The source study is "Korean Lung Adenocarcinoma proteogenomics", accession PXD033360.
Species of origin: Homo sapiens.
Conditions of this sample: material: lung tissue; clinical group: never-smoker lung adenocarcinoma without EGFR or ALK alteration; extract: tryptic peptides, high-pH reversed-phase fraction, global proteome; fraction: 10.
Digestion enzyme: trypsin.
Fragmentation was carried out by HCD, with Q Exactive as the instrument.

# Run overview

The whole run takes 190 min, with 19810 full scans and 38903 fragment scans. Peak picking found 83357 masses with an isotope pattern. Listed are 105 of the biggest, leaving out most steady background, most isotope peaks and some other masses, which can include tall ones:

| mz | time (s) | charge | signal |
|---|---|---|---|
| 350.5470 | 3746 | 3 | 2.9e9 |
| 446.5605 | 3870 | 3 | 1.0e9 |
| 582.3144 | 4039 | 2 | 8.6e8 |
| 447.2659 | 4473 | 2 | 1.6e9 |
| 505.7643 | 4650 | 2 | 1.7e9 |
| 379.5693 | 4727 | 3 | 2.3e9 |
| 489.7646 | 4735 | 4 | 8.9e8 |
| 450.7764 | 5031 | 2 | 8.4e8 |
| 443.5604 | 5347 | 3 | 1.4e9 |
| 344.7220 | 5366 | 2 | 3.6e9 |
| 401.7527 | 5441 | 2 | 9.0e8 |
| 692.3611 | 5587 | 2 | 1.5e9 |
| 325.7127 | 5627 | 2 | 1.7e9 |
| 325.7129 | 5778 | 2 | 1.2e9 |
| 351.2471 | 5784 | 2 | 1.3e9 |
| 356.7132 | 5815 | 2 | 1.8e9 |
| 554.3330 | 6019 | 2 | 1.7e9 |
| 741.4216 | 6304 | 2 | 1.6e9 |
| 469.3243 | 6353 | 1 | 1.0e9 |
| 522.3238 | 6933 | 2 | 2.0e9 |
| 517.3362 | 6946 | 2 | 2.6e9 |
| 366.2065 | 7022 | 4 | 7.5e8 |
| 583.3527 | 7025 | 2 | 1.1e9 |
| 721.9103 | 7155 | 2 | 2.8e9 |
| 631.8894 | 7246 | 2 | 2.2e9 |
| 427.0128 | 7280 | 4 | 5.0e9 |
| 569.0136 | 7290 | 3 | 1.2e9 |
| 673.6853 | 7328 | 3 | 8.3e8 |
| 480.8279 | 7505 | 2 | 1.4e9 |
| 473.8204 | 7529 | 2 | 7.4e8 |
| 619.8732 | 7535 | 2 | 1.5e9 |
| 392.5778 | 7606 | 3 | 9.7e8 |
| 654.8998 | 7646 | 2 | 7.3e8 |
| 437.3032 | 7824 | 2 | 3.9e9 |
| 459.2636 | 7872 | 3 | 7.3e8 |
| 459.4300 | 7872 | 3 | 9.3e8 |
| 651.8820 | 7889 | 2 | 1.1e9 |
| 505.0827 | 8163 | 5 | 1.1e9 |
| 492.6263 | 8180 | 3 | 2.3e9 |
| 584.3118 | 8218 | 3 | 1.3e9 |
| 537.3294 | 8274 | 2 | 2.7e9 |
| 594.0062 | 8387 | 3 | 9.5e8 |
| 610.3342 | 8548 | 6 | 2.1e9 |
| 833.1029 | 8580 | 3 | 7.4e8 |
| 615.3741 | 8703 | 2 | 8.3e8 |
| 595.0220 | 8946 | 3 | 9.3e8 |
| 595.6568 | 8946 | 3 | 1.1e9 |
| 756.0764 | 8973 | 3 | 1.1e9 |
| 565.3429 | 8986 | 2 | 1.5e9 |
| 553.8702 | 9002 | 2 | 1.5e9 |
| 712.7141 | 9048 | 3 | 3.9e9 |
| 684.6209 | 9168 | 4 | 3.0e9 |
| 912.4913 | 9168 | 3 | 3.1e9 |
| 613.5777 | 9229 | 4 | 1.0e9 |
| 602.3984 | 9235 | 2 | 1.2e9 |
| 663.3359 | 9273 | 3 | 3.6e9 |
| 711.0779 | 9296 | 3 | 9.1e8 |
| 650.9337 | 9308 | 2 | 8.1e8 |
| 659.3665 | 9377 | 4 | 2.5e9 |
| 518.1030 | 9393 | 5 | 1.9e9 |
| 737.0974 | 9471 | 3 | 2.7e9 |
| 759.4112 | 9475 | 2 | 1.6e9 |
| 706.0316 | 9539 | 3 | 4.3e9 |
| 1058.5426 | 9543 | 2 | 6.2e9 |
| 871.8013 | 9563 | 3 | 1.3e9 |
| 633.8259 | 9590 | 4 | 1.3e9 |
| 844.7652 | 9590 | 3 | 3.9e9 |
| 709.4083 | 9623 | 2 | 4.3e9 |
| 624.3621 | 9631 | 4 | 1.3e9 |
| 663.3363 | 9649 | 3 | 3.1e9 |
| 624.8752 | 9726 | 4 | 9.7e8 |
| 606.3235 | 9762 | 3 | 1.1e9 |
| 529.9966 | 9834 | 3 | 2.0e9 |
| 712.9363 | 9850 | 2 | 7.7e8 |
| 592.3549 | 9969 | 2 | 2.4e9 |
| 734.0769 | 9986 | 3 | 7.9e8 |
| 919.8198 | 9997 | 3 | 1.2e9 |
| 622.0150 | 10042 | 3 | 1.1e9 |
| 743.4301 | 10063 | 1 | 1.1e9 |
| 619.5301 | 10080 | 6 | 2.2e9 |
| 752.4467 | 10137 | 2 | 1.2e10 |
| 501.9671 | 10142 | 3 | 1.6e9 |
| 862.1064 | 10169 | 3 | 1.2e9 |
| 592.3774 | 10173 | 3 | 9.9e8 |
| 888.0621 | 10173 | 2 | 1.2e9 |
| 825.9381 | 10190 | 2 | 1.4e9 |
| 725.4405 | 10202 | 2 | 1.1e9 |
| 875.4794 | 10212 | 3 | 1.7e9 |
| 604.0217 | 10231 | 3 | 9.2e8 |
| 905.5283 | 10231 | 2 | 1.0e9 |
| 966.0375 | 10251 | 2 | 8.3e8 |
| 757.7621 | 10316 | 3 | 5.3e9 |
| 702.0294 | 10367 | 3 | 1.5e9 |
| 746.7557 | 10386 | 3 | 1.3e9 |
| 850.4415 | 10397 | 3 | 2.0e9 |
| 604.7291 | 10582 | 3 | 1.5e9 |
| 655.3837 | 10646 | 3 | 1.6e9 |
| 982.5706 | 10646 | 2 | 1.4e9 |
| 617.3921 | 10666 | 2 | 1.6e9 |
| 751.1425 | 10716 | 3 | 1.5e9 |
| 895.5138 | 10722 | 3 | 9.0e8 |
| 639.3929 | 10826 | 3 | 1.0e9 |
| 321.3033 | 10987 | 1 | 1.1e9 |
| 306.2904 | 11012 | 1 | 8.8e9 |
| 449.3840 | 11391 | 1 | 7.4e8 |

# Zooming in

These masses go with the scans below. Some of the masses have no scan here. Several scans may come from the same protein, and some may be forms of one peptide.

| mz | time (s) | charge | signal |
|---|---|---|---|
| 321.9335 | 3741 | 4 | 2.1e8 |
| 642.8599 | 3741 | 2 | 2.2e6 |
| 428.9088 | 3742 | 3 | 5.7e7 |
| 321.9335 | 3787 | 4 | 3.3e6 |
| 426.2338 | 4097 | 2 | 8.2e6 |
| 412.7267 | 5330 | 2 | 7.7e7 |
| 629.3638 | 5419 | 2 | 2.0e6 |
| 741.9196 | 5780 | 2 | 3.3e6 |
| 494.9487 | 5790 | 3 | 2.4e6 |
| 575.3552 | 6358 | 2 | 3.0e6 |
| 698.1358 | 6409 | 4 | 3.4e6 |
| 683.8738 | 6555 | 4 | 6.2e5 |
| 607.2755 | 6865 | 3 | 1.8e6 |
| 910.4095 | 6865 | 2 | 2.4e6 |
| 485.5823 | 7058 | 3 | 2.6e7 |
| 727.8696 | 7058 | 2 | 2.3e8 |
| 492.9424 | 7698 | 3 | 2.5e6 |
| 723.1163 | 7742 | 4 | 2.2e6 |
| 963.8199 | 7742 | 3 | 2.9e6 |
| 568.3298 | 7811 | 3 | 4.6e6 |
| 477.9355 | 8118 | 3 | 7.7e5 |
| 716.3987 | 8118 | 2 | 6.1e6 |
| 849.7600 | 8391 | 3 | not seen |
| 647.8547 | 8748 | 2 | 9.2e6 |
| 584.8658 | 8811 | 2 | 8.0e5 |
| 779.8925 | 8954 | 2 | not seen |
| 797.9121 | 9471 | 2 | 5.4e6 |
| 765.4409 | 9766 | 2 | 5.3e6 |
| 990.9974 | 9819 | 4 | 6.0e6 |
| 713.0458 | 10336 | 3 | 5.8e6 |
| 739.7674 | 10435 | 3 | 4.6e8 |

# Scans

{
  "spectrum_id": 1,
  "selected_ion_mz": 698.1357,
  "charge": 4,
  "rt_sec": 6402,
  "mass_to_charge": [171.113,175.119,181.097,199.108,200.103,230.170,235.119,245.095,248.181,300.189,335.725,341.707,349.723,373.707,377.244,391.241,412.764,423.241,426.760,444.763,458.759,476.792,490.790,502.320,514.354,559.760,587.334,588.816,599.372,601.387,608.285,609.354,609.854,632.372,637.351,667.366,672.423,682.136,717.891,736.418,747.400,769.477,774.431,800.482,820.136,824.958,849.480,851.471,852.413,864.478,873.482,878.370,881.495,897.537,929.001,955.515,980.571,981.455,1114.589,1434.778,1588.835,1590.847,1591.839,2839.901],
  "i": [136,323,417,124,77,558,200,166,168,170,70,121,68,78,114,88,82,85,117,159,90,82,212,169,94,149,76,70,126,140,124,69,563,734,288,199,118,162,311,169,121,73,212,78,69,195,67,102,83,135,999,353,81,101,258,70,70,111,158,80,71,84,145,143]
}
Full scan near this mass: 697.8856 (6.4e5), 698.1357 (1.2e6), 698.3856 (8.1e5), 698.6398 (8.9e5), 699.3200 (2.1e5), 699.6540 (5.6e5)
Matched peaks:
int(VA): 171.113
y1: 175.119
b2-CH4SO: 181.097
int(PT): 199.108
int(AQ): 200.103
intact tag: 230.170
b2: 245.095
int(VTV): 300.189
b5²⁺: 373.707
b6²⁺: 423.241
b7²⁺: 458.759
int(SGK(+229.16)): 502.320
int(GK(+229.16)V): 514.354
int(DNK(+229.16)): 587.334
int(PSGK(+229.16)): 599.372
int(SGK(+229.16)V): 601.387
y9²⁺: 609.854
y6: 632.372
y10²⁺: 667.366
parent-CH4SO⁴⁺: 682.136
y11²⁺: 717.891
y7: 747.400
int(PSGK(+229.16)VA): 769.477
y12²⁺: 774.431
y19³⁺: 820.136
y13²⁺: 824.958
y14-H2O²⁺: 864.478
y14²⁺: 873.482
y21³⁺: 881.495
y15-NH3²⁺: 929.001
b8-CH4SO: 980.571
y11: 1434.778
ID: M(+15.99)PSGK(+229.16)VAQPTITDNK(+229.16)DGTVTVR
Estimated confidence: probable, 85%
Runners-up: MP(+15.99)SGK(+229.16)VAQPTITDNK(+229.16)DGTVTVR (unlikely, 10%)

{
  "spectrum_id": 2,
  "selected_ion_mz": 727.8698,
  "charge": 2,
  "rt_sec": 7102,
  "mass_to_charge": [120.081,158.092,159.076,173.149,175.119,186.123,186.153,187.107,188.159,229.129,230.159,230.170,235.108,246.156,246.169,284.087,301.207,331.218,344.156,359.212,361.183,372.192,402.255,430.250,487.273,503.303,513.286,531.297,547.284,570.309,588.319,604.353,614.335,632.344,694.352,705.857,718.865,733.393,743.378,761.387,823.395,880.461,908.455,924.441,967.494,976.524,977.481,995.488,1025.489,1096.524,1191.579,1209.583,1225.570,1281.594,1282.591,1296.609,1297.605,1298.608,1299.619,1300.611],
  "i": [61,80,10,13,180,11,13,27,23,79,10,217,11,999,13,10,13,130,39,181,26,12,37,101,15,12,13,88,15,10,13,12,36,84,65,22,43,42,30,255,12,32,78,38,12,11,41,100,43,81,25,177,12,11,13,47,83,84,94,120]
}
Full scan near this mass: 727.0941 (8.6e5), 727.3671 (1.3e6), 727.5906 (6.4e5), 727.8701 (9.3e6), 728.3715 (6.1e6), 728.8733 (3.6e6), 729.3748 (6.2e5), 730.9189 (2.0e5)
Matched peaks:
F immonium: 120.081
y1-NH3: 158.092
y1: 175.119
int(SV): 187.107
y2-NH3: 229.129
intact tag: 230.170
int(FS): 235.108
y2: 246.156
a1: 331.218
y3-NH3: 344.156
b1: 359.212
y3: 361.183
a2: 402.255
b2: 430.250
a3: 503.303
b3-H2O: 513.286
b3: 531.297
y5: 547.284
a4: 604.353
b4-H2O: 614.335
b4: 632.344
y6: 694.352
parent-H2O²⁺: 718.865
a5: 733.393
b5-H2O: 743.378
b5: 761.387
y7: 823.395
a6: 880.461
b6: 908.455
y8: 924.441
a7: 967.494
b7-H2O: 977.481
b7: 995.488
y9: 1025.489
y10: 1096.524
b9-H2O: 1191.579
b9: 1209.583
ID: (+229.16)-EATTEFSVDAR
Estimated confidence: confident, 99%

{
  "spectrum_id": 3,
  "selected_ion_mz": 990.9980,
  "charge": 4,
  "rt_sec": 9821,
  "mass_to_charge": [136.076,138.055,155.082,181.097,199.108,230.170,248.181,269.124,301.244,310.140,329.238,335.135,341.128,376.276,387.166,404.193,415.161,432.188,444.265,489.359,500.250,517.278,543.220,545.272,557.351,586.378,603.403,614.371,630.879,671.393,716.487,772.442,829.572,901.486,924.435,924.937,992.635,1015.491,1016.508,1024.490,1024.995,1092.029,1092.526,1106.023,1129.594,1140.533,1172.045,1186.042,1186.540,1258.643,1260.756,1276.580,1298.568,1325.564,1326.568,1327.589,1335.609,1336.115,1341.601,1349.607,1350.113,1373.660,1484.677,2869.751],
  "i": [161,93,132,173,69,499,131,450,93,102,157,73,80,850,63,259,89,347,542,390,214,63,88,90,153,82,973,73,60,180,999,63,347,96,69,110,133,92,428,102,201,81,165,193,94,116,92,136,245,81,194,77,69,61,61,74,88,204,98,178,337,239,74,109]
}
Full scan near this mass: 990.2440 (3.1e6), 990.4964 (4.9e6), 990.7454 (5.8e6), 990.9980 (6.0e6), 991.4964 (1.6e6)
Matched peaks:
Y immonium: 136.076
int(PG): 155.082
int(PT-H2O): 181.097
int(PT): 199.108
intact tag: 230.170
int(PGN): 269.124
a1: 301.244
b1: 329.238
int(GNY): 335.135
y1: 376.276
int(PGNY): 432.188
b2: 444.265
y2: 489.359
int(PGNYI): 545.272
b3: 557.351
y3-NH3: 586.378
y3: 603.403
y9²⁺: 630.879
b4: 671.393
y4: 716.487
b5: 772.442
y5: 829.572
b6: 901.486
b14²⁺: 924.435
b14²⁺ M+1: 924.937
y6: 992.635
b16-H2O²⁺: 1015.491
b7: 1016.508
b16²⁺: 1024.490
b16²⁺ M+1: 1024.995
b17²⁺: 1106.023
b8: 1129.594
b18²⁺: 1186.042
b18²⁺ M+1: 1186.540
b9: 1258.643
y9: 1260.756
b20-NH3²⁺: 1276.580
b21²⁺: 1349.607
b21²⁺ M+1: 1350.113
b10: 1373.660
ID: (+229.16)-VDINTEDLEDGTC(+57.02)RVTYC(+57.02)PTEPGNYIINIK(+229.16) selected as M+3
Estimated confidence: confident, 99%

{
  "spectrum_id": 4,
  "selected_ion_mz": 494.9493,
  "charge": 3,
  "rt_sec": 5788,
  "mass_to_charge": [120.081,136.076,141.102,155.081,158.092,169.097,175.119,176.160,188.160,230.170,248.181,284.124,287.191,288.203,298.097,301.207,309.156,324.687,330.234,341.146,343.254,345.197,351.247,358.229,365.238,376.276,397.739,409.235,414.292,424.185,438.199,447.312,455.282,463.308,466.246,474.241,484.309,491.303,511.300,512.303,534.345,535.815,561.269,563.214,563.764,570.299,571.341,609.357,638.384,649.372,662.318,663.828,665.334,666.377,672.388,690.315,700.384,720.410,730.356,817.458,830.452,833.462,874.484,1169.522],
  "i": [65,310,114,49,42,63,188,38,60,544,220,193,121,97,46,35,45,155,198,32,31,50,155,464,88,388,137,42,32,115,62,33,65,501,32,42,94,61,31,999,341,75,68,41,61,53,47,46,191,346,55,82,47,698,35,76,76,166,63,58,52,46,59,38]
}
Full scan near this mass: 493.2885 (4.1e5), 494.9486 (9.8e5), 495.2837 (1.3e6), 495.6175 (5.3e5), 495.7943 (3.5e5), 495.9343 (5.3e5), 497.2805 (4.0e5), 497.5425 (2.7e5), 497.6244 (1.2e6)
Matched peaks:
int(AP-CO): 141.102
int(PG): 155.081
int(AP): 169.097
intact tag: 230.170
int(PAD): 284.124
b1: 287.191
int(PGPG): 309.156
a2: 330.234
int(GPAD): 341.146
b2: 358.229
y1: 376.276
y6²⁺: 409.235
int(PGPAD): 438.199
b3: 455.282
y2: 463.308
a4: 484.309
b4: 512.303
y3: 534.345
b5: 609.357
a6: 638.384
y4: 649.372
b6: 666.377
y5: 720.410
y6: 817.458
y7: 874.484
ID: (+229.16)-GAPGPGPADASK(+229.16)
Estimated confidence: confident, 99%

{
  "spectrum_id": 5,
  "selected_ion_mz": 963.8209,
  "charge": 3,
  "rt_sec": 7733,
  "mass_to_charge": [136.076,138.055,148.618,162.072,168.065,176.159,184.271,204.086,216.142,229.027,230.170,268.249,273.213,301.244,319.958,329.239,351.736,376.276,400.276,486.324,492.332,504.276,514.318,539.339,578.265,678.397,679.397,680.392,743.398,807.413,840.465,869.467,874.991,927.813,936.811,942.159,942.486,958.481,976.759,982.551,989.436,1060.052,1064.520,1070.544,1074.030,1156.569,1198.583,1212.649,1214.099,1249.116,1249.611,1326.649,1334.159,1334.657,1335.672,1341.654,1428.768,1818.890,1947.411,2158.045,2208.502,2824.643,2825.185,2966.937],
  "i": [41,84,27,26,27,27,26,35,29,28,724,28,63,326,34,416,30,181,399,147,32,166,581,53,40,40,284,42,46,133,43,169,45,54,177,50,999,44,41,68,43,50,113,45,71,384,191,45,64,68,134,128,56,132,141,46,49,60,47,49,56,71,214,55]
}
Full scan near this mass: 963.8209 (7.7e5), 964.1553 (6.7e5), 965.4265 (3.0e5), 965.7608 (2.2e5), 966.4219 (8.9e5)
Matched peaks:
Y immonium: 136.076
intact tag: 230.170
a1: 301.244
b1: 329.239
y1: 376.276
b2: 400.276
a3: 486.324
b3: 514.318
y2: 539.339
y4-CH4SO: 679.397
b5-H2O: 680.392
y4: 743.398
b7: 869.467
parent-CH4SO³⁺: 942.486
b8: 982.551
b18²⁺: 1074.030
b10: 1212.649
ID: (+229.16)-VANPSGNLTETYVQDRGDGM(+15.99)YK(+229.16)
Estimated confidence: probable, 90%

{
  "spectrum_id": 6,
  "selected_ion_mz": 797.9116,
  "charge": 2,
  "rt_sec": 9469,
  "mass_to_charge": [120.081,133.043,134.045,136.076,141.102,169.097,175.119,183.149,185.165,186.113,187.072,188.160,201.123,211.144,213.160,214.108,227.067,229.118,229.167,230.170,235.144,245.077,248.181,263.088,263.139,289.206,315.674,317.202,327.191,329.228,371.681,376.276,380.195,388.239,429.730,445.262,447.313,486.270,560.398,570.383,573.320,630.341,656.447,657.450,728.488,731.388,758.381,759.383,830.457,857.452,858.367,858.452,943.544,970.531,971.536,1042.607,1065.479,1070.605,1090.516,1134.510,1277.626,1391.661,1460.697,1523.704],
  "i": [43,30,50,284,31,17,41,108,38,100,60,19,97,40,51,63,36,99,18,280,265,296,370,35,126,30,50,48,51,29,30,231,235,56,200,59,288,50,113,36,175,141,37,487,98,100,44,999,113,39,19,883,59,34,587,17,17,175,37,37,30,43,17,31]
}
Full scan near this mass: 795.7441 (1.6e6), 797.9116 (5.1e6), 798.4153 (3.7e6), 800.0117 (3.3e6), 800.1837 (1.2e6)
Matched peaks:
y1: 134.045
Y immonium: 136.076
int(VL-CO): 185.165
int(GE): 187.072
int(EV-CO): 201.123
int(VL): 213.160
int(EV): 229.118
intact tag: 230.170
int(VY-CO): 235.144
y2-H2O: 245.077
y2: 263.088
int(VY): 263.139
a1: 289.206
b1: 317.202
b2: 388.239
b3: 445.262
b4: 573.320
b5: 630.341
a6: 731.388
b6: 759.383
a7: 830.457
b7: 858.452
a8: 943.544
b8: 971.536
a9: 1042.607
b9: 1070.605
ID: (+229.16)-SAGQGEVLVYVED
Estimated confidence: confident, 99%

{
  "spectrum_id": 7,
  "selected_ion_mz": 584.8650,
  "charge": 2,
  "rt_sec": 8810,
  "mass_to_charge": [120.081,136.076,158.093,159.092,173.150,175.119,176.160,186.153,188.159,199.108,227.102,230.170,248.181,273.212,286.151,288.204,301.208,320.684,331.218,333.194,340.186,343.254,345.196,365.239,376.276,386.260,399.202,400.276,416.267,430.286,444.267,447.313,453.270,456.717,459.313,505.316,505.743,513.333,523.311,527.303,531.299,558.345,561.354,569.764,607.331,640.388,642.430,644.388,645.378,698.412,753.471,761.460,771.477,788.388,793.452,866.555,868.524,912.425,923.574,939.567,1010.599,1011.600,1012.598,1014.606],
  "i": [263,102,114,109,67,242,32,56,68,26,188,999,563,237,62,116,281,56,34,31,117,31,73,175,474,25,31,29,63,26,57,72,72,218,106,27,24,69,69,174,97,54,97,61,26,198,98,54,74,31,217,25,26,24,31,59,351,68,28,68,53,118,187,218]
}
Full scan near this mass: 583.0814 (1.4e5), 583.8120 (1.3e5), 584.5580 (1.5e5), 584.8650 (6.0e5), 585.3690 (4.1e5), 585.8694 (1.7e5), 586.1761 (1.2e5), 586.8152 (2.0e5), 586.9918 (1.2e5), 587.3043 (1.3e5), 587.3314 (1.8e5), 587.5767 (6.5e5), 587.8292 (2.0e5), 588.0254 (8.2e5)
Matched peaks:
y1-NH3: 158.093
y1: 175.119
intact tag: 230.170
a1: 273.212
y3-NH3: 286.151
b1: 301.208
int(PEL): 340.186
int(PELL): 453.270
b3: 527.303
b4: 640.388
y6: 642.430
b5: 753.471
y7: 771.477
b6: 866.555
y8: 868.524
b7: 923.574
ID: (+229.16)-APELLLGAR
Estimated confidence: confident, 99%

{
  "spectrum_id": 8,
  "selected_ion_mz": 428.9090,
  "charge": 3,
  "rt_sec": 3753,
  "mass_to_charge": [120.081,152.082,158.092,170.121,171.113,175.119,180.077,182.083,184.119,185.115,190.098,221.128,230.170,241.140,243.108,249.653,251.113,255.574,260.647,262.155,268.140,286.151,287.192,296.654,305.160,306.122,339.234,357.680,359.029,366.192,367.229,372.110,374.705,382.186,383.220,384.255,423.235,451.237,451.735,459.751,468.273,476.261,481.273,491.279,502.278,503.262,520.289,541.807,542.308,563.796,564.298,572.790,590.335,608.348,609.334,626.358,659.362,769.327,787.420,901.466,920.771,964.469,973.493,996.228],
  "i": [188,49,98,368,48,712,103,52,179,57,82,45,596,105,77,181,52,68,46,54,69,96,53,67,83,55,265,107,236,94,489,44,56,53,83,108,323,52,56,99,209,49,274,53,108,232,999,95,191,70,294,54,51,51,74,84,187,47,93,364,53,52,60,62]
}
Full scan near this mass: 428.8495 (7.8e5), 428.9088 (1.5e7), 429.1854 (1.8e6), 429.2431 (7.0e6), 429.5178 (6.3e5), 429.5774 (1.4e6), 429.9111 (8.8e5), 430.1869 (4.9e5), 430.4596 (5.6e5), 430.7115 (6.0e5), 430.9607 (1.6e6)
Matched peaks:
F immonium: 120.081
y1-NH3: 158.092
y1: 175.119
b1²⁺: 184.119
intact tag: 230.170
b2²⁺: 241.140
int(NQ): 243.108
y4²⁺: 260.647
b3-NH3²⁺: 296.654
y2-NH3: 305.160
a1: 339.234
b1: 367.229
b4-NH3²⁺: 374.705
b4²⁺: 383.220
y3: 423.235
y7-NH3²⁺: 451.237
y7-NH3²⁺ M+1: 451.735
y7²⁺: 459.751
b2: 481.273
y4-H2O: 502.278
y4-NH3: 503.262
y4: 520.289
b3: 609.334
y5-NH3: 659.362
y6-NH3: 787.420
y7-NH3: 901.466
ID: (+229.16)-HNQRPTFR
Estimated confidence: confident, 99%

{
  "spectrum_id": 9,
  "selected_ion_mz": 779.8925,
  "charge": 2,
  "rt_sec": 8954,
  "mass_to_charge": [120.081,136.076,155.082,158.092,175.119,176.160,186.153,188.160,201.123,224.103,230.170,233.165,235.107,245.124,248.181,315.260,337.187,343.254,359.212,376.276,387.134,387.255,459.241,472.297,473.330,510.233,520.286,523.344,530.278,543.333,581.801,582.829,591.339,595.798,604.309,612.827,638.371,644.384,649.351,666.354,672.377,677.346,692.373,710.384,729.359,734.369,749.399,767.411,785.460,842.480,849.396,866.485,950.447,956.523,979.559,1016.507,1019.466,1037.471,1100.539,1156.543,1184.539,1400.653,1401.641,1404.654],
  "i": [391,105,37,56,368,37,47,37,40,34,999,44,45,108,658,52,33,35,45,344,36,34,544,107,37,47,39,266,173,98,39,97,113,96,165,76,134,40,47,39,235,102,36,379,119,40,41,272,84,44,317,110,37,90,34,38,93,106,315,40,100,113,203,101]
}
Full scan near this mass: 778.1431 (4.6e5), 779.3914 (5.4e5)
Matched peaks:
F immonium: 120.081
y1-NH3: 158.092
y1: 175.119
intact tag: 230.170
y2-NH3: 245.124
b3: 459.241
b4: 530.278
a5: 649.351
b5: 677.346
y6-H2O: 692.373
y6: 710.384
b6: 734.369
b7: 849.396
b8: 950.447
b9-H2O: 1019.466
b9: 1037.471
y10: 1100.539
a10: 1156.543
b10: 1184.539
ID: (+229.16)-GGDAFGDTSFLSR
Estimated confidence: probable, 90%

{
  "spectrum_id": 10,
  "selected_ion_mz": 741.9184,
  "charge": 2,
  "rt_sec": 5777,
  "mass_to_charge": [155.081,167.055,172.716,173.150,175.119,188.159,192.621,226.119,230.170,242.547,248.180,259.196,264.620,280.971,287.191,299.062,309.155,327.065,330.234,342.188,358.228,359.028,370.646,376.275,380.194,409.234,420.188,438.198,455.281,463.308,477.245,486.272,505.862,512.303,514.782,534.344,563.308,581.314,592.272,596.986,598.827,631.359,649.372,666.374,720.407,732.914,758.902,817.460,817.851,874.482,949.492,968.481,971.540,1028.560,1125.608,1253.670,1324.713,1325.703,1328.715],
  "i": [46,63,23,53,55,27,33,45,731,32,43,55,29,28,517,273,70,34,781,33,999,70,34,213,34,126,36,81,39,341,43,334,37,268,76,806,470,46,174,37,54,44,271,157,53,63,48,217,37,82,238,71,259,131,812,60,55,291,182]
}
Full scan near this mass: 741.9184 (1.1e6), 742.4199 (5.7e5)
The same neutral mass as scan 4, in a different charge state and at about the same time. Shared peaks include scan 4's y1, y2, y3, y4, y5, y6, y6²⁺ and y7.
Matched peaks:
int(PG): 155.081
int(APG): 226.119
intact tag: 230.170
a1: 259.196
b1: 287.191
int(PGPG): 309.155
a2: 330.234
b2: 358.228
y1: 376.275
y6²⁺: 409.234
int(PGPAD): 438.198
b3: 455.281
y2: 463.308
int(PGPGPA): 477.245
y8²⁺: 486.272
b4: 512.303
y9²⁺: 514.782
y3: 534.344
y10²⁺: 563.308
y11²⁺: 598.827
y4-H2O: 631.359
y4: 649.372
b6: 666.374
y5: 720.407
parent-H2O²⁺: 732.914
y6: 817.460
y7: 874.482
b9: 949.492
y8: 971.540
y9: 1028.560
y10: 1125.608
ID: (+229.16)-GAPGPGPADASK(+229.16)
Estimated confidence: confident, 99%

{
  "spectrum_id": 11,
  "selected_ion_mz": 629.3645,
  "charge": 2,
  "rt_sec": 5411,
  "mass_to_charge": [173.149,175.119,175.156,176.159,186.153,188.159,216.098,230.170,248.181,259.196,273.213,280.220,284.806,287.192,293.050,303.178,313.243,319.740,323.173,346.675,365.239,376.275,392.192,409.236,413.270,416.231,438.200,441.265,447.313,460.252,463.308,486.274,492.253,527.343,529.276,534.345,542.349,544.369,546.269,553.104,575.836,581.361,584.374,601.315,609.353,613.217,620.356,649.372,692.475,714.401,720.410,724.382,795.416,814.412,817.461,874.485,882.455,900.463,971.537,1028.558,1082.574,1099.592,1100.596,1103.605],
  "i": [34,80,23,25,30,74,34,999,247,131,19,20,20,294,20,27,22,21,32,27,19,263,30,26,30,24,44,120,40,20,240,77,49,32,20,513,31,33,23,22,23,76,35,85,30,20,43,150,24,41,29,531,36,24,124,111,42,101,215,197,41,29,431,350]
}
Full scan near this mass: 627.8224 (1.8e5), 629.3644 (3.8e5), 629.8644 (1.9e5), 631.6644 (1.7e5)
Against scan 10, this peptide measures about 225.11 Da lighter. Shared peaks include that scan's y3, y4, y5, y6, y6²⁺, y7, y8 and y8²⁺. Moved by the same mass: that scan's b6 to 441.265 (b3 here), b9 to 724.382 (b6 here).
Matched peaks:
intact tag: 230.170
a1: 259.196
b1: 287.192
int(PGPA): 323.173
y1: 376.275
y6²⁺: 409.236
a3: 413.270
int(PGPAD): 438.200
b3: 441.265
y2: 463.308
y8²⁺: 486.274
y3: 534.345
a5: 581.361
b5: 609.353
parent-H2O²⁺: 620.356
y4: 649.372
y5: 720.410
b6: 724.382
b7: 795.416
y6: 817.461
y7: 874.485
b8: 882.455
y8: 971.537
ID: (+229.16)-GPGPADASK(+229.16)
Estimated confidence: confident, 99%

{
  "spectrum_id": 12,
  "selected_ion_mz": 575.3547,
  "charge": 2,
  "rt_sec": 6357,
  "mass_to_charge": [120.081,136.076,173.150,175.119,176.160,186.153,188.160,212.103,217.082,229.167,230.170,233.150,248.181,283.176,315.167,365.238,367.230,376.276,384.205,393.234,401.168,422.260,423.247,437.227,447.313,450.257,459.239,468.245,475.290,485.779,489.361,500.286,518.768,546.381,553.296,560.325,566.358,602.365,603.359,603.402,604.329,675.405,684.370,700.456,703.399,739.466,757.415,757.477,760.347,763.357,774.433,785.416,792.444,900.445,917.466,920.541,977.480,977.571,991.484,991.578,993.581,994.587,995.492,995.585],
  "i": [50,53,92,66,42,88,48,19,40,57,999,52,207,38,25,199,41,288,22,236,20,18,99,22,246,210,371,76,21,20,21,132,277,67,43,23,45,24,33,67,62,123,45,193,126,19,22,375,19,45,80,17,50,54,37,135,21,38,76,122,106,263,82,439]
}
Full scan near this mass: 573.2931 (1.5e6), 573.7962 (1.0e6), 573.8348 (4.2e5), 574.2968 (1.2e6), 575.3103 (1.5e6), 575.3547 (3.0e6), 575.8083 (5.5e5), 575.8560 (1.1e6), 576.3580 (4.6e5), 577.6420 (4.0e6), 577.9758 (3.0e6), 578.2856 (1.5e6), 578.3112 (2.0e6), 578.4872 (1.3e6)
Matched peaks:
Y immonium: 136.076
int(GPG): 212.103
intact tag: 230.170
a1: 365.238
y1: 376.276
b1: 393.234
a2: 422.260
y2: 447.313
b2: 450.257
y3: 546.381
y4: 603.402
b4: 604.329
a5: 675.405
y5: 700.456
b5: 703.399
y6: 757.477
b6: 774.433
ID: (+229.16)-YGPGVAK(+229.16)
Estimated confidence: confident, 99%

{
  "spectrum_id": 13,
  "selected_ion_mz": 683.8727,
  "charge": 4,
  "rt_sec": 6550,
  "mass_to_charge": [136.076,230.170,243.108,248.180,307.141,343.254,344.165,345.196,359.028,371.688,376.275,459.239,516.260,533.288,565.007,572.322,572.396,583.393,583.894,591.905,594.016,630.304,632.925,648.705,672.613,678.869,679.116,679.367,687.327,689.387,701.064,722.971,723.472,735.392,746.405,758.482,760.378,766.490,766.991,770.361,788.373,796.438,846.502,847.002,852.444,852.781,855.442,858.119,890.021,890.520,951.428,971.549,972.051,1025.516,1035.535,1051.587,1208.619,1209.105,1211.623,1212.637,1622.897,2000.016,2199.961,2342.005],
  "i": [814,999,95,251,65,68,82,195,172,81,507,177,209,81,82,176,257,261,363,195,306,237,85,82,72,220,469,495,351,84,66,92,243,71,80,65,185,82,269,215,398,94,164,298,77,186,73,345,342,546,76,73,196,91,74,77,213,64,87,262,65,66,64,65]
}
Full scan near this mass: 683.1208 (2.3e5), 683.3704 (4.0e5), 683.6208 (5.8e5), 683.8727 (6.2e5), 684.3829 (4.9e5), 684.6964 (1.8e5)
Matched peaks:
Y immonium: 136.076
intact tag: 230.170
b1: 345.196
y1: 376.275
b2: 459.239
b3: 516.260
y3: 572.396
y6-NH3²⁺: 583.393
y6-NH3²⁺ M+1: 583.894
y6²⁺: 591.905
b4: 630.304
y7-NH3²⁺: 632.925
parent-NH3⁴⁺: 678.869
parent-NH3⁴⁺ M+1: 679.116
parent-NH3⁴⁺ M+2: 679.367
b5: 687.327
y8²⁺: 722.971
y8²⁺ M+1: 723.472
a6: 760.378
y9²⁺: 766.490
y9²⁺ M+1: 766.991
b6-H2O: 770.361
b6: 788.373
y10²⁺: 846.502
y10²⁺ M+1: 847.002
y11²⁺: 890.021
y11²⁺ M+1: 890.520
b7: 951.428
y12²⁺: 971.549
y12²⁺ M+1: 972.051
ID: (+229.16)-DNGNGTYSC(+57.02)SYVPRK(+229.16)PVK(+229.16) selected as M+3
Estimated confidence: confident, 99%

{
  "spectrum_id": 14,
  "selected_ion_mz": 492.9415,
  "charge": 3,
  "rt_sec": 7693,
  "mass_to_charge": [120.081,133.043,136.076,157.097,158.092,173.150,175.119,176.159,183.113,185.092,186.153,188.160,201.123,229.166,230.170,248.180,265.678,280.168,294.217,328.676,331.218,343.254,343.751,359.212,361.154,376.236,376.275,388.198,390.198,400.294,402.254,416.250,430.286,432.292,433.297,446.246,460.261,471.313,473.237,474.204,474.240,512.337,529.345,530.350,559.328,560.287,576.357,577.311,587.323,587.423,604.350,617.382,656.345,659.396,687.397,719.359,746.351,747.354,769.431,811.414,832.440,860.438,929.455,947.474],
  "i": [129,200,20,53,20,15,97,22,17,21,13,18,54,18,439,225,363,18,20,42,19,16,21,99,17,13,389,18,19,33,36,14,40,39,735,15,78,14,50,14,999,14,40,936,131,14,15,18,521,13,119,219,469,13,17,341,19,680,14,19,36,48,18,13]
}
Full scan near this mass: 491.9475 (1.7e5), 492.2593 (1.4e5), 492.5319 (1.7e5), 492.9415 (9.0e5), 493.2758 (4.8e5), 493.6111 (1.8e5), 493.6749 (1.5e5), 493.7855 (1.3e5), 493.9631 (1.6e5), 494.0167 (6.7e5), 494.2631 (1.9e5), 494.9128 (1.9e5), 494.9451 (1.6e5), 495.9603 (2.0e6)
Matched peaks:
C(cam) immonium: 133.043
int(SP-CO): 157.097
int(IS-H2O): 183.113
int(SP): 185.092
int(IS): 201.123
intact tag: 230.170
y3²⁺: 265.678
a1: 331.218
b1: 359.212
int(C(+57.02)IS): 361.154
y1: 376.275
y2: 433.297
a2: 446.246
b2: 474.240
y3-H2O: 512.337
y3: 530.350
a3: 559.328
b3: 587.323
y4: 617.382
a4: 719.359
b4: 747.354
a5: 832.440
b5: 860.438
b6-H2O: 929.455
b6: 947.474
ID: (+229.16)-EDLC(+57.02)ISPGK(+229.16)
Estimated confidence: confident, 99%

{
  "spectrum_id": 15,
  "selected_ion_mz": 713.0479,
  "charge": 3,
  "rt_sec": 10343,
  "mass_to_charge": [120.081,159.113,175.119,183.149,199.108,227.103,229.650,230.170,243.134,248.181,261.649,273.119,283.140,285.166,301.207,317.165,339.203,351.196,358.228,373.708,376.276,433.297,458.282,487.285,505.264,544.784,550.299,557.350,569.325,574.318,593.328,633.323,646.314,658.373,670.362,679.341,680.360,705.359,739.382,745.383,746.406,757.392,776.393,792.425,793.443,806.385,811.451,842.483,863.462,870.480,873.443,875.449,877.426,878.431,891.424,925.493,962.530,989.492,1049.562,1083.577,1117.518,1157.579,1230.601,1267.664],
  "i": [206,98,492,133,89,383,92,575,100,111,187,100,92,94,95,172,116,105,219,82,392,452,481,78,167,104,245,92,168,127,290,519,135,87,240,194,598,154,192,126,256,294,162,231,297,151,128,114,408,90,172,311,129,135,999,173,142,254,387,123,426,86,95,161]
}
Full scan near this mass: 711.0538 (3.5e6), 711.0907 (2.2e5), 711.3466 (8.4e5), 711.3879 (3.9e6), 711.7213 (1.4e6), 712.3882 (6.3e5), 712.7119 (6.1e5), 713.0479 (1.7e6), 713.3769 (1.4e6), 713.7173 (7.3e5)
Matched peaks:
F immonium: 120.081
y1: 175.119
intact tag: 230.170
y2-NH3: 273.119
b1: 358.228
b2: 505.264
y4: 550.299
b3-CH4SO: 569.325
b3: 633.323
y5: 679.341
b4: 746.406
y6: 792.425
b5-CH4SO: 811.451
y7: 863.462
b5: 875.449
b6-CH4SO: 925.493
y8: 962.530
b6: 989.492
y9: 1049.562
b8-H2O: 1157.579
ID: (+229.16)-QM(+15.99)QLENVSVALEFLDR
Estimated confidence: probable, 90%

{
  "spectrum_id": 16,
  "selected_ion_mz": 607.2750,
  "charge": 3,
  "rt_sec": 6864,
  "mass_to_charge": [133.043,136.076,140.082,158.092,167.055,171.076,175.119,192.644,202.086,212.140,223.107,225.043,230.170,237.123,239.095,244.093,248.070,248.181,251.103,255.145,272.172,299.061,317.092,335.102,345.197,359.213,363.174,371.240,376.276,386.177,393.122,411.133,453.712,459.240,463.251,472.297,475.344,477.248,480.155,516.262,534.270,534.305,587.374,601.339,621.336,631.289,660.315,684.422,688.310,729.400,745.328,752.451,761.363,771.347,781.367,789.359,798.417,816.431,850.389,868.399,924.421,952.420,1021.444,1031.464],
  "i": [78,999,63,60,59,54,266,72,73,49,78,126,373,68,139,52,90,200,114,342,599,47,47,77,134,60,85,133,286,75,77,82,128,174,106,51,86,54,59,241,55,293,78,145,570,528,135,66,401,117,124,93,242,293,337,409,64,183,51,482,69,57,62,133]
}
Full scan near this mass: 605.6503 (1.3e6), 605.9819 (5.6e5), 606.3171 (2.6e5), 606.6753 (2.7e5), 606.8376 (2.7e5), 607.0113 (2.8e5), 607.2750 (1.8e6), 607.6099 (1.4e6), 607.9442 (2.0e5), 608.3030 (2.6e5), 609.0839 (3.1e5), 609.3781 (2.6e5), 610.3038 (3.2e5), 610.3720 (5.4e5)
Matched peaks:
C(cam) immonium: 133.043
Y immonium: 136.076
y1-NH3: 158.092
y1: 175.119
int(YS-CO): 223.107
intact tag: 230.170
int(SC(+57.02)): 248.070
int(YS): 251.103
y2-NH3: 255.145
y2: 272.172
int(SC(+57.02)S-H2O): 317.092
int(SC(+57.02)S): 335.102
b1: 345.197
y3: 371.240
int(YSC(+57.02)-H2O): 393.122
int(YSC(+57.02)): 411.133
b2: 459.240
b3: 516.262
y4: 534.305
y5: 621.336
b4: 631.289
a5: 660.315
b5: 688.310
a6: 761.363
b6-H2O: 771.347
y6: 781.367
b6: 789.359
y7-H2O: 850.389
y7: 868.399
a7: 924.421
b7: 952.420
b8-H2O: 1021.444
y8: 1031.464
ID: (+229.16)-DNGN(+0.98)GTYSC(+57.02)SYVPR
Estimated confidence: confident, 99%

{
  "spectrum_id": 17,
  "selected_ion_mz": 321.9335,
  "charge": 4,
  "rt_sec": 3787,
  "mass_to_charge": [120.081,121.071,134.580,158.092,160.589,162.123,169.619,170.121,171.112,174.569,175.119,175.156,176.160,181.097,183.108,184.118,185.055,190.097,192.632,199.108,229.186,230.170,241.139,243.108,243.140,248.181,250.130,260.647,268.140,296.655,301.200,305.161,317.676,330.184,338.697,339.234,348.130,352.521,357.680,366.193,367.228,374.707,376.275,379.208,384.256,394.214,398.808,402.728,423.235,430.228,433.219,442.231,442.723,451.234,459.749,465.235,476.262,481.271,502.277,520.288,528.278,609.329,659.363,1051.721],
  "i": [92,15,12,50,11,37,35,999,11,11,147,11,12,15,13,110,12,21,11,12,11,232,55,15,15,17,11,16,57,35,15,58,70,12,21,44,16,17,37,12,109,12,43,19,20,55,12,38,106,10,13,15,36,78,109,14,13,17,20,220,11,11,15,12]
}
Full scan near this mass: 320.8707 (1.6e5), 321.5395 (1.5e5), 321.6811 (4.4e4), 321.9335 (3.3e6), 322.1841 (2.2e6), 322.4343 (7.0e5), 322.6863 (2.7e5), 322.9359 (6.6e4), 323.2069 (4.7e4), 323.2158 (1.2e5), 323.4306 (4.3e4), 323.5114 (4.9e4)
Same neutral mass as scan 8, in a different charge state. The peaks in common include scan 8's b2, b2²⁺, b3, y1, y3, y4, y4²⁺ and y7²⁺.
Matched peaks:
F immonium: 120.081
y1-NH3: 158.092
int(PT-CO): 171.112
y1: 175.119
int(PT-H2O): 181.097
b1²⁺: 184.118
int(PT): 199.108
intact tag: 230.170
b2²⁺: 241.139
int(NQ): 243.108
y4²⁺: 260.647
b3-NH3²⁺: 296.655
y2-NH3: 305.161
parent-NH3⁴⁺: 317.676
y5-NH3²⁺: 330.184
y5²⁺: 338.697
a1: 339.234
b1: 367.228
b4-NH3²⁺: 374.707
y6-NH3²⁺: 394.214
y6²⁺: 402.728
y3: 423.235
y7-NH3²⁺: 451.234
y7²⁺: 459.749
b2: 481.271
y4-H2O: 502.277
y4: 520.288
b3: 609.329
y5-NH3: 659.363
ID: (+229.16)-HNQRPTFR
Estimated confidence: confident, 99%

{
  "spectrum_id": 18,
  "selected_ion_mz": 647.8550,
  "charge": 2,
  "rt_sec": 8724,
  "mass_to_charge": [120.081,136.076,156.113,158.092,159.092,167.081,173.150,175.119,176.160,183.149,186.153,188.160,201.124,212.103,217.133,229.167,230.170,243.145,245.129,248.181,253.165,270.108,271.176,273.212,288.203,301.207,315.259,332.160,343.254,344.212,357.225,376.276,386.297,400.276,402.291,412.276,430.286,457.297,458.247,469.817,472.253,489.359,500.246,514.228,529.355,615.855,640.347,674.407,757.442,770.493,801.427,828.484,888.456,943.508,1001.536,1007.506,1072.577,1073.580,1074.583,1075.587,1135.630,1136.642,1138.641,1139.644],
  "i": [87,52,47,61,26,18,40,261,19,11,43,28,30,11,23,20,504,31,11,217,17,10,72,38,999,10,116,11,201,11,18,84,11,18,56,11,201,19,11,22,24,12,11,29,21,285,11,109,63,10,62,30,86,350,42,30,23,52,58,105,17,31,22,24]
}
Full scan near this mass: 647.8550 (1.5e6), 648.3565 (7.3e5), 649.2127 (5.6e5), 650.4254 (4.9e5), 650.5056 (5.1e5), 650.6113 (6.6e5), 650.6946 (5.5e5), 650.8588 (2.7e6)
Matched peaks:
F immonium: 120.081
y1-NH3: 158.092
y1: 175.119
int(PF-CO): 217.133
intact tag: 230.170
int(PF): 245.129
y2-NH3: 271.176
y2: 288.203
a1: 315.259
int(SPF): 332.160
b1: 343.254
a2: 402.291
b2-H2O: 412.276
b2: 430.286
parent-CH4SO²⁺: 615.855
b4: 674.407
b5-CH4SO: 757.442
y7-CH4SO: 801.427
b6-CH4SO: 828.484
y8-CH4SO: 888.456
b7-CH4SO: 943.508
b7: 1007.506
ID: (+229.16)-LSPFM(+15.99)ADIR
Estimated confidence: confident, 99%

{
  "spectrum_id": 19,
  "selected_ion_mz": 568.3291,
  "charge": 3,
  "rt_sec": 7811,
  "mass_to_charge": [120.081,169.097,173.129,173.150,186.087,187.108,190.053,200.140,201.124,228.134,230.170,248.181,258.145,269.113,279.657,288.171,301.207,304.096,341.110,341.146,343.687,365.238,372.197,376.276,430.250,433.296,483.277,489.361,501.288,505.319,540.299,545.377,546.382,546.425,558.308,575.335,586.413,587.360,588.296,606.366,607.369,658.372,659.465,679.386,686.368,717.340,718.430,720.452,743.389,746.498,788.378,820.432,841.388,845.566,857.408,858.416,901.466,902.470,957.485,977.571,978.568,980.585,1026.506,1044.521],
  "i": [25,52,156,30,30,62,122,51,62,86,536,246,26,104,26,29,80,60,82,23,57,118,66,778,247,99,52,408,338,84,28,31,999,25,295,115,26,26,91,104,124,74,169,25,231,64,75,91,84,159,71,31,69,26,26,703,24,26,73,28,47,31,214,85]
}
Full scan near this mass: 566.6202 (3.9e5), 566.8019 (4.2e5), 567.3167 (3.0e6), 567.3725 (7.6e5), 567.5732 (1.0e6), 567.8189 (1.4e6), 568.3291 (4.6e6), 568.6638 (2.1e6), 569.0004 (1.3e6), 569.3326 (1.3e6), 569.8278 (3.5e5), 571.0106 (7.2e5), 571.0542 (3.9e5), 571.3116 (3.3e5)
Matched peaks:
int(VS-H2O): 169.097
int(SI-CO): 173.129
int(GQ): 186.087
int(VS): 187.108
int(SI): 201.124
intact tag: 230.170
int(SIG): 258.145
b1: 301.207
y5-NH3²⁺: 365.238
y1: 376.276
b2: 430.250
b3-H2O: 483.277
y2: 489.361
b3: 501.288
b4-H2O: 540.299
y3: 546.382
b4: 558.308
a5: 658.372
y4: 659.465
b5: 686.368
b6: 743.389
y5: 746.498
b7-NH3: 841.388
y6: 845.566
b7: 858.416
b8: 957.485
b9-H2O: 1026.506
b9: 1044.521
ID: (+229.16)-AEAGQGDVSIGIK(+229.16)
Estimated confidence: confident, 99%

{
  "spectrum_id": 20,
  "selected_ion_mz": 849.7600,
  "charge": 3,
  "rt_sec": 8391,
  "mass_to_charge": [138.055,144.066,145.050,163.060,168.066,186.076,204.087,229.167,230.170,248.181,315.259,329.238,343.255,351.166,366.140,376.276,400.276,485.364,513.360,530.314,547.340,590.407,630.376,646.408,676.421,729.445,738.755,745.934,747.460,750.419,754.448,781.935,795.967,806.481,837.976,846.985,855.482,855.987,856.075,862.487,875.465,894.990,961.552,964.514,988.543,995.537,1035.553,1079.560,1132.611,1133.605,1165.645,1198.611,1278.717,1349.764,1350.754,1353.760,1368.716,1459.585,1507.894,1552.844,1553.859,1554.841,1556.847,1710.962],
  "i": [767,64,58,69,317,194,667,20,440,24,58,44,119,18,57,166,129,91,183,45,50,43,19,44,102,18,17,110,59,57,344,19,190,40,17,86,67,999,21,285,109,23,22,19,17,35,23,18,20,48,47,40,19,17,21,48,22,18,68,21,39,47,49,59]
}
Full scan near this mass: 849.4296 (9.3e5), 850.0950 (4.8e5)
Matched peaks:
HexNAc fragment: 138.055
HexNAc fragment: 144.066
HexNAc-2H2O: 168.066
HexNAc-H2O: 186.076
HexNAc: 204.087
intact tag: 230.170
a1: 315.259
b1: 343.255
HexHexNAc: 366.140
y1: 376.276
b2: 400.276
a3: 485.364
b3: 513.360
y3-NH3: 530.314
y3: 547.340
y4: 646.408
b4: 676.421
b5-H2O: 729.445
b5: 747.460
Y0²⁺: 754.448
Y1²⁺: 855.987
b6: 862.487
b7: 961.552
y7: 995.537
b9: 1132.611
y9: 1165.645
Y0: 1507.894
Y1: 1710.962
ID: (+229.16)-LGIYADVGNK(+229.16) with an N-glycan of about 1038 Da, composition not settled, taking the precursor as the M+1 isotope peak
Estimated confidence: probable, 90%

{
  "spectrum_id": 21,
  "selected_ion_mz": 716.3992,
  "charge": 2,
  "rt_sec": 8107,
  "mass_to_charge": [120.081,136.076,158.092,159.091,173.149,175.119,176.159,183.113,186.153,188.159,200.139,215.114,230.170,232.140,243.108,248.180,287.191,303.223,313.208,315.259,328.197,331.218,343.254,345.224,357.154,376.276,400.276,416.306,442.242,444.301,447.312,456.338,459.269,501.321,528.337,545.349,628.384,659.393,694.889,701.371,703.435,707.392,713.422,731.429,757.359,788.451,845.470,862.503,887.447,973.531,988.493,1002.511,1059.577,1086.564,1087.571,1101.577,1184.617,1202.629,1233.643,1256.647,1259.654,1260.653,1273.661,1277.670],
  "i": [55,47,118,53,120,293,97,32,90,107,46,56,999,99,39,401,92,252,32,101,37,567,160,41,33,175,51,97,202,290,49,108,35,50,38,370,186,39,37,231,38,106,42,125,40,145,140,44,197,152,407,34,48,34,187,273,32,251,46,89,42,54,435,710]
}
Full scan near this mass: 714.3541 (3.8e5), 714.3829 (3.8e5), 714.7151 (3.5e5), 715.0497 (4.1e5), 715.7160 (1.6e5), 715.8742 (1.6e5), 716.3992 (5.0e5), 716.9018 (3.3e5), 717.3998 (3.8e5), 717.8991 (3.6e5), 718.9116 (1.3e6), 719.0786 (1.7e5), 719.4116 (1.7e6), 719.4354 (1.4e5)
Matched peaks:
y1-NH3: 158.092
W immonium: 159.091
y1: 175.119
y2-NH3: 215.114
intact tag: 230.170
y2: 232.140
int(QN): 243.108
a1: 303.223
y3-NH3: 328.197
b1: 331.218
y3: 345.224
int(GGQN): 357.154
a2: 416.306
y4-NH3: 442.242
b2: 444.301
y4: 459.269
b3: 545.349
y7: 701.371
a4: 703.435
parent-H2O²⁺: 707.392
b4-H2O: 713.422
b4: 731.429
b5: 788.451
b6: 845.470
y8: 887.447
b7: 973.531
y9: 988.493
a8: 1059.577
b8: 1087.571
y10: 1101.577
ID: (+229.16)-TITWGGQNIGR
Estimated confidence: confident, 99%

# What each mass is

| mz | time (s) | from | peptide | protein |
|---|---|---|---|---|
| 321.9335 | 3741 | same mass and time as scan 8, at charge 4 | (+229.16)-HNQRPTFR | FLNA |
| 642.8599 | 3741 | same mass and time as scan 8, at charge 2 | (+229.16)-HNQRPTFR | FLNA |
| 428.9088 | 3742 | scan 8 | (+229.16)-HNQRPTFR | FLNA |
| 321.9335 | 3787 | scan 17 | (+229.16)-HNQRPTFR | FLNA |
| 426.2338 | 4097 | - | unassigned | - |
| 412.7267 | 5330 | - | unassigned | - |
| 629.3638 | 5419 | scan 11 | (+229.16)-GPGPADASK(+229.16) | FLNA |
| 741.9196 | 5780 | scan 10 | (+229.16)-GAPGPGPADASK(+229.16) | FLNA |
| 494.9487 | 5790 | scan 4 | (+229.16)-GAPGPGPADASK(+229.16) | FLNA |
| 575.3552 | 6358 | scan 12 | (+229.16)-YGPGVAK(+229.16) | FLNA |
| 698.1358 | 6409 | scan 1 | M(+15.99)PSGK(+229.16)VAQPTITDNK(+229.16)DGTVTVR (site uncertain) | FLNA |
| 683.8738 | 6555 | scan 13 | (+229.16)-DNGNGTYSC(+57.02)SYVPRK(+229.16)PVK(+229.16) selected as M+3 | FLNA |
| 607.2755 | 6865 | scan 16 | (+229.16)-DNGN(+0.98)GTYSC(+57.02)SYVPR | FLNA |
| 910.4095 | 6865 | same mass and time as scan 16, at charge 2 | (+229.16)-DNGN(+0.98)GTYSC(+57.02)SYVPR | FLNA |
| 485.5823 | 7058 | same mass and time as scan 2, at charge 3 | (+229.16)-EATTEFSVDAR | FLNA |
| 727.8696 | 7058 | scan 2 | (+229.16)-EATTEFSVDAR | FLNA |
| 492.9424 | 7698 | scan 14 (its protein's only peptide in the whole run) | (+229.16)-EDLC(+57.02)ISPGK(+229.16) | EXOSC8 (rests on one peptide) |
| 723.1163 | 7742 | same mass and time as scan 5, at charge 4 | (+229.16)-VANPSGNLTETYVQDRGDGM(+15.99)YK(+229.16) | FLNA |
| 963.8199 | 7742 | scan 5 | (+229.16)-VANPSGNLTETYVQDRGDGM(+15.99)YK(+229.16) | FLNA |
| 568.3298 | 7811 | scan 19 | (+229.16)-AEAGQGDVSIGIK(+229.16) | FLNA |
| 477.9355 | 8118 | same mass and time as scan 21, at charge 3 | (+229.16)-TITWGGQNIGR | FLNA |
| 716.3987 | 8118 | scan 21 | (+229.16)-TITWGGQNIGR | FLNA |
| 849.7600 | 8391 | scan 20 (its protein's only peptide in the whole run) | (+229.16)-LGIYADVGNK(+229.16), glycosylated (about 1038 Da of glycan, composition uncertain), taking the precursor as the M+1 isotope peak | GLA (rests on one peptide) |
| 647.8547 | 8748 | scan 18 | (+229.16)-LSPFM(+15.99)ADIR | FLNA |
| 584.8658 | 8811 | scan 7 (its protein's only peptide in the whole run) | (+229.16)-APELLLGAR | CDK8 (or a close relative) (rests on one peptide) |
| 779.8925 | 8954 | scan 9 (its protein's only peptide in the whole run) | (+229.16)-GGDAFGDTSFLSR | CDC42EP5 (rests on one peptide) |
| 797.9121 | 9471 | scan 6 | (+229.16)-SAGQGEVLVYVED | FLNA |
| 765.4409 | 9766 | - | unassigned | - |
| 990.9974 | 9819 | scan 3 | (+229.16)-VDINTEDLEDGTC(+57.02)RVTYC(+57.02)PTEPGNYIINIK(+229.16) selected as M+3 | FLNA |
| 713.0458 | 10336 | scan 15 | (+229.16)-QM(+15.99)QLENVSVALEFLDR | FLNA (or a close relative) |
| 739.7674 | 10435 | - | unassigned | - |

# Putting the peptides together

- Scans 1, 2, 3, 4, 5, 6, 8, 10, 11, 12, 13, 15, 16, 17, 18, 19 and 21: 15 peptides of Filamin-A (FLNA, P21333). These scans cover residues 93-116, 310-322, 553-563, 656-664, 725-742, 775-781, 797-809, 1273-1283, 1297-1318, 1810-1831, 2090-2119 and 2548-2559 of its 2647 residues. 1 of the peptides could also come from a close relative.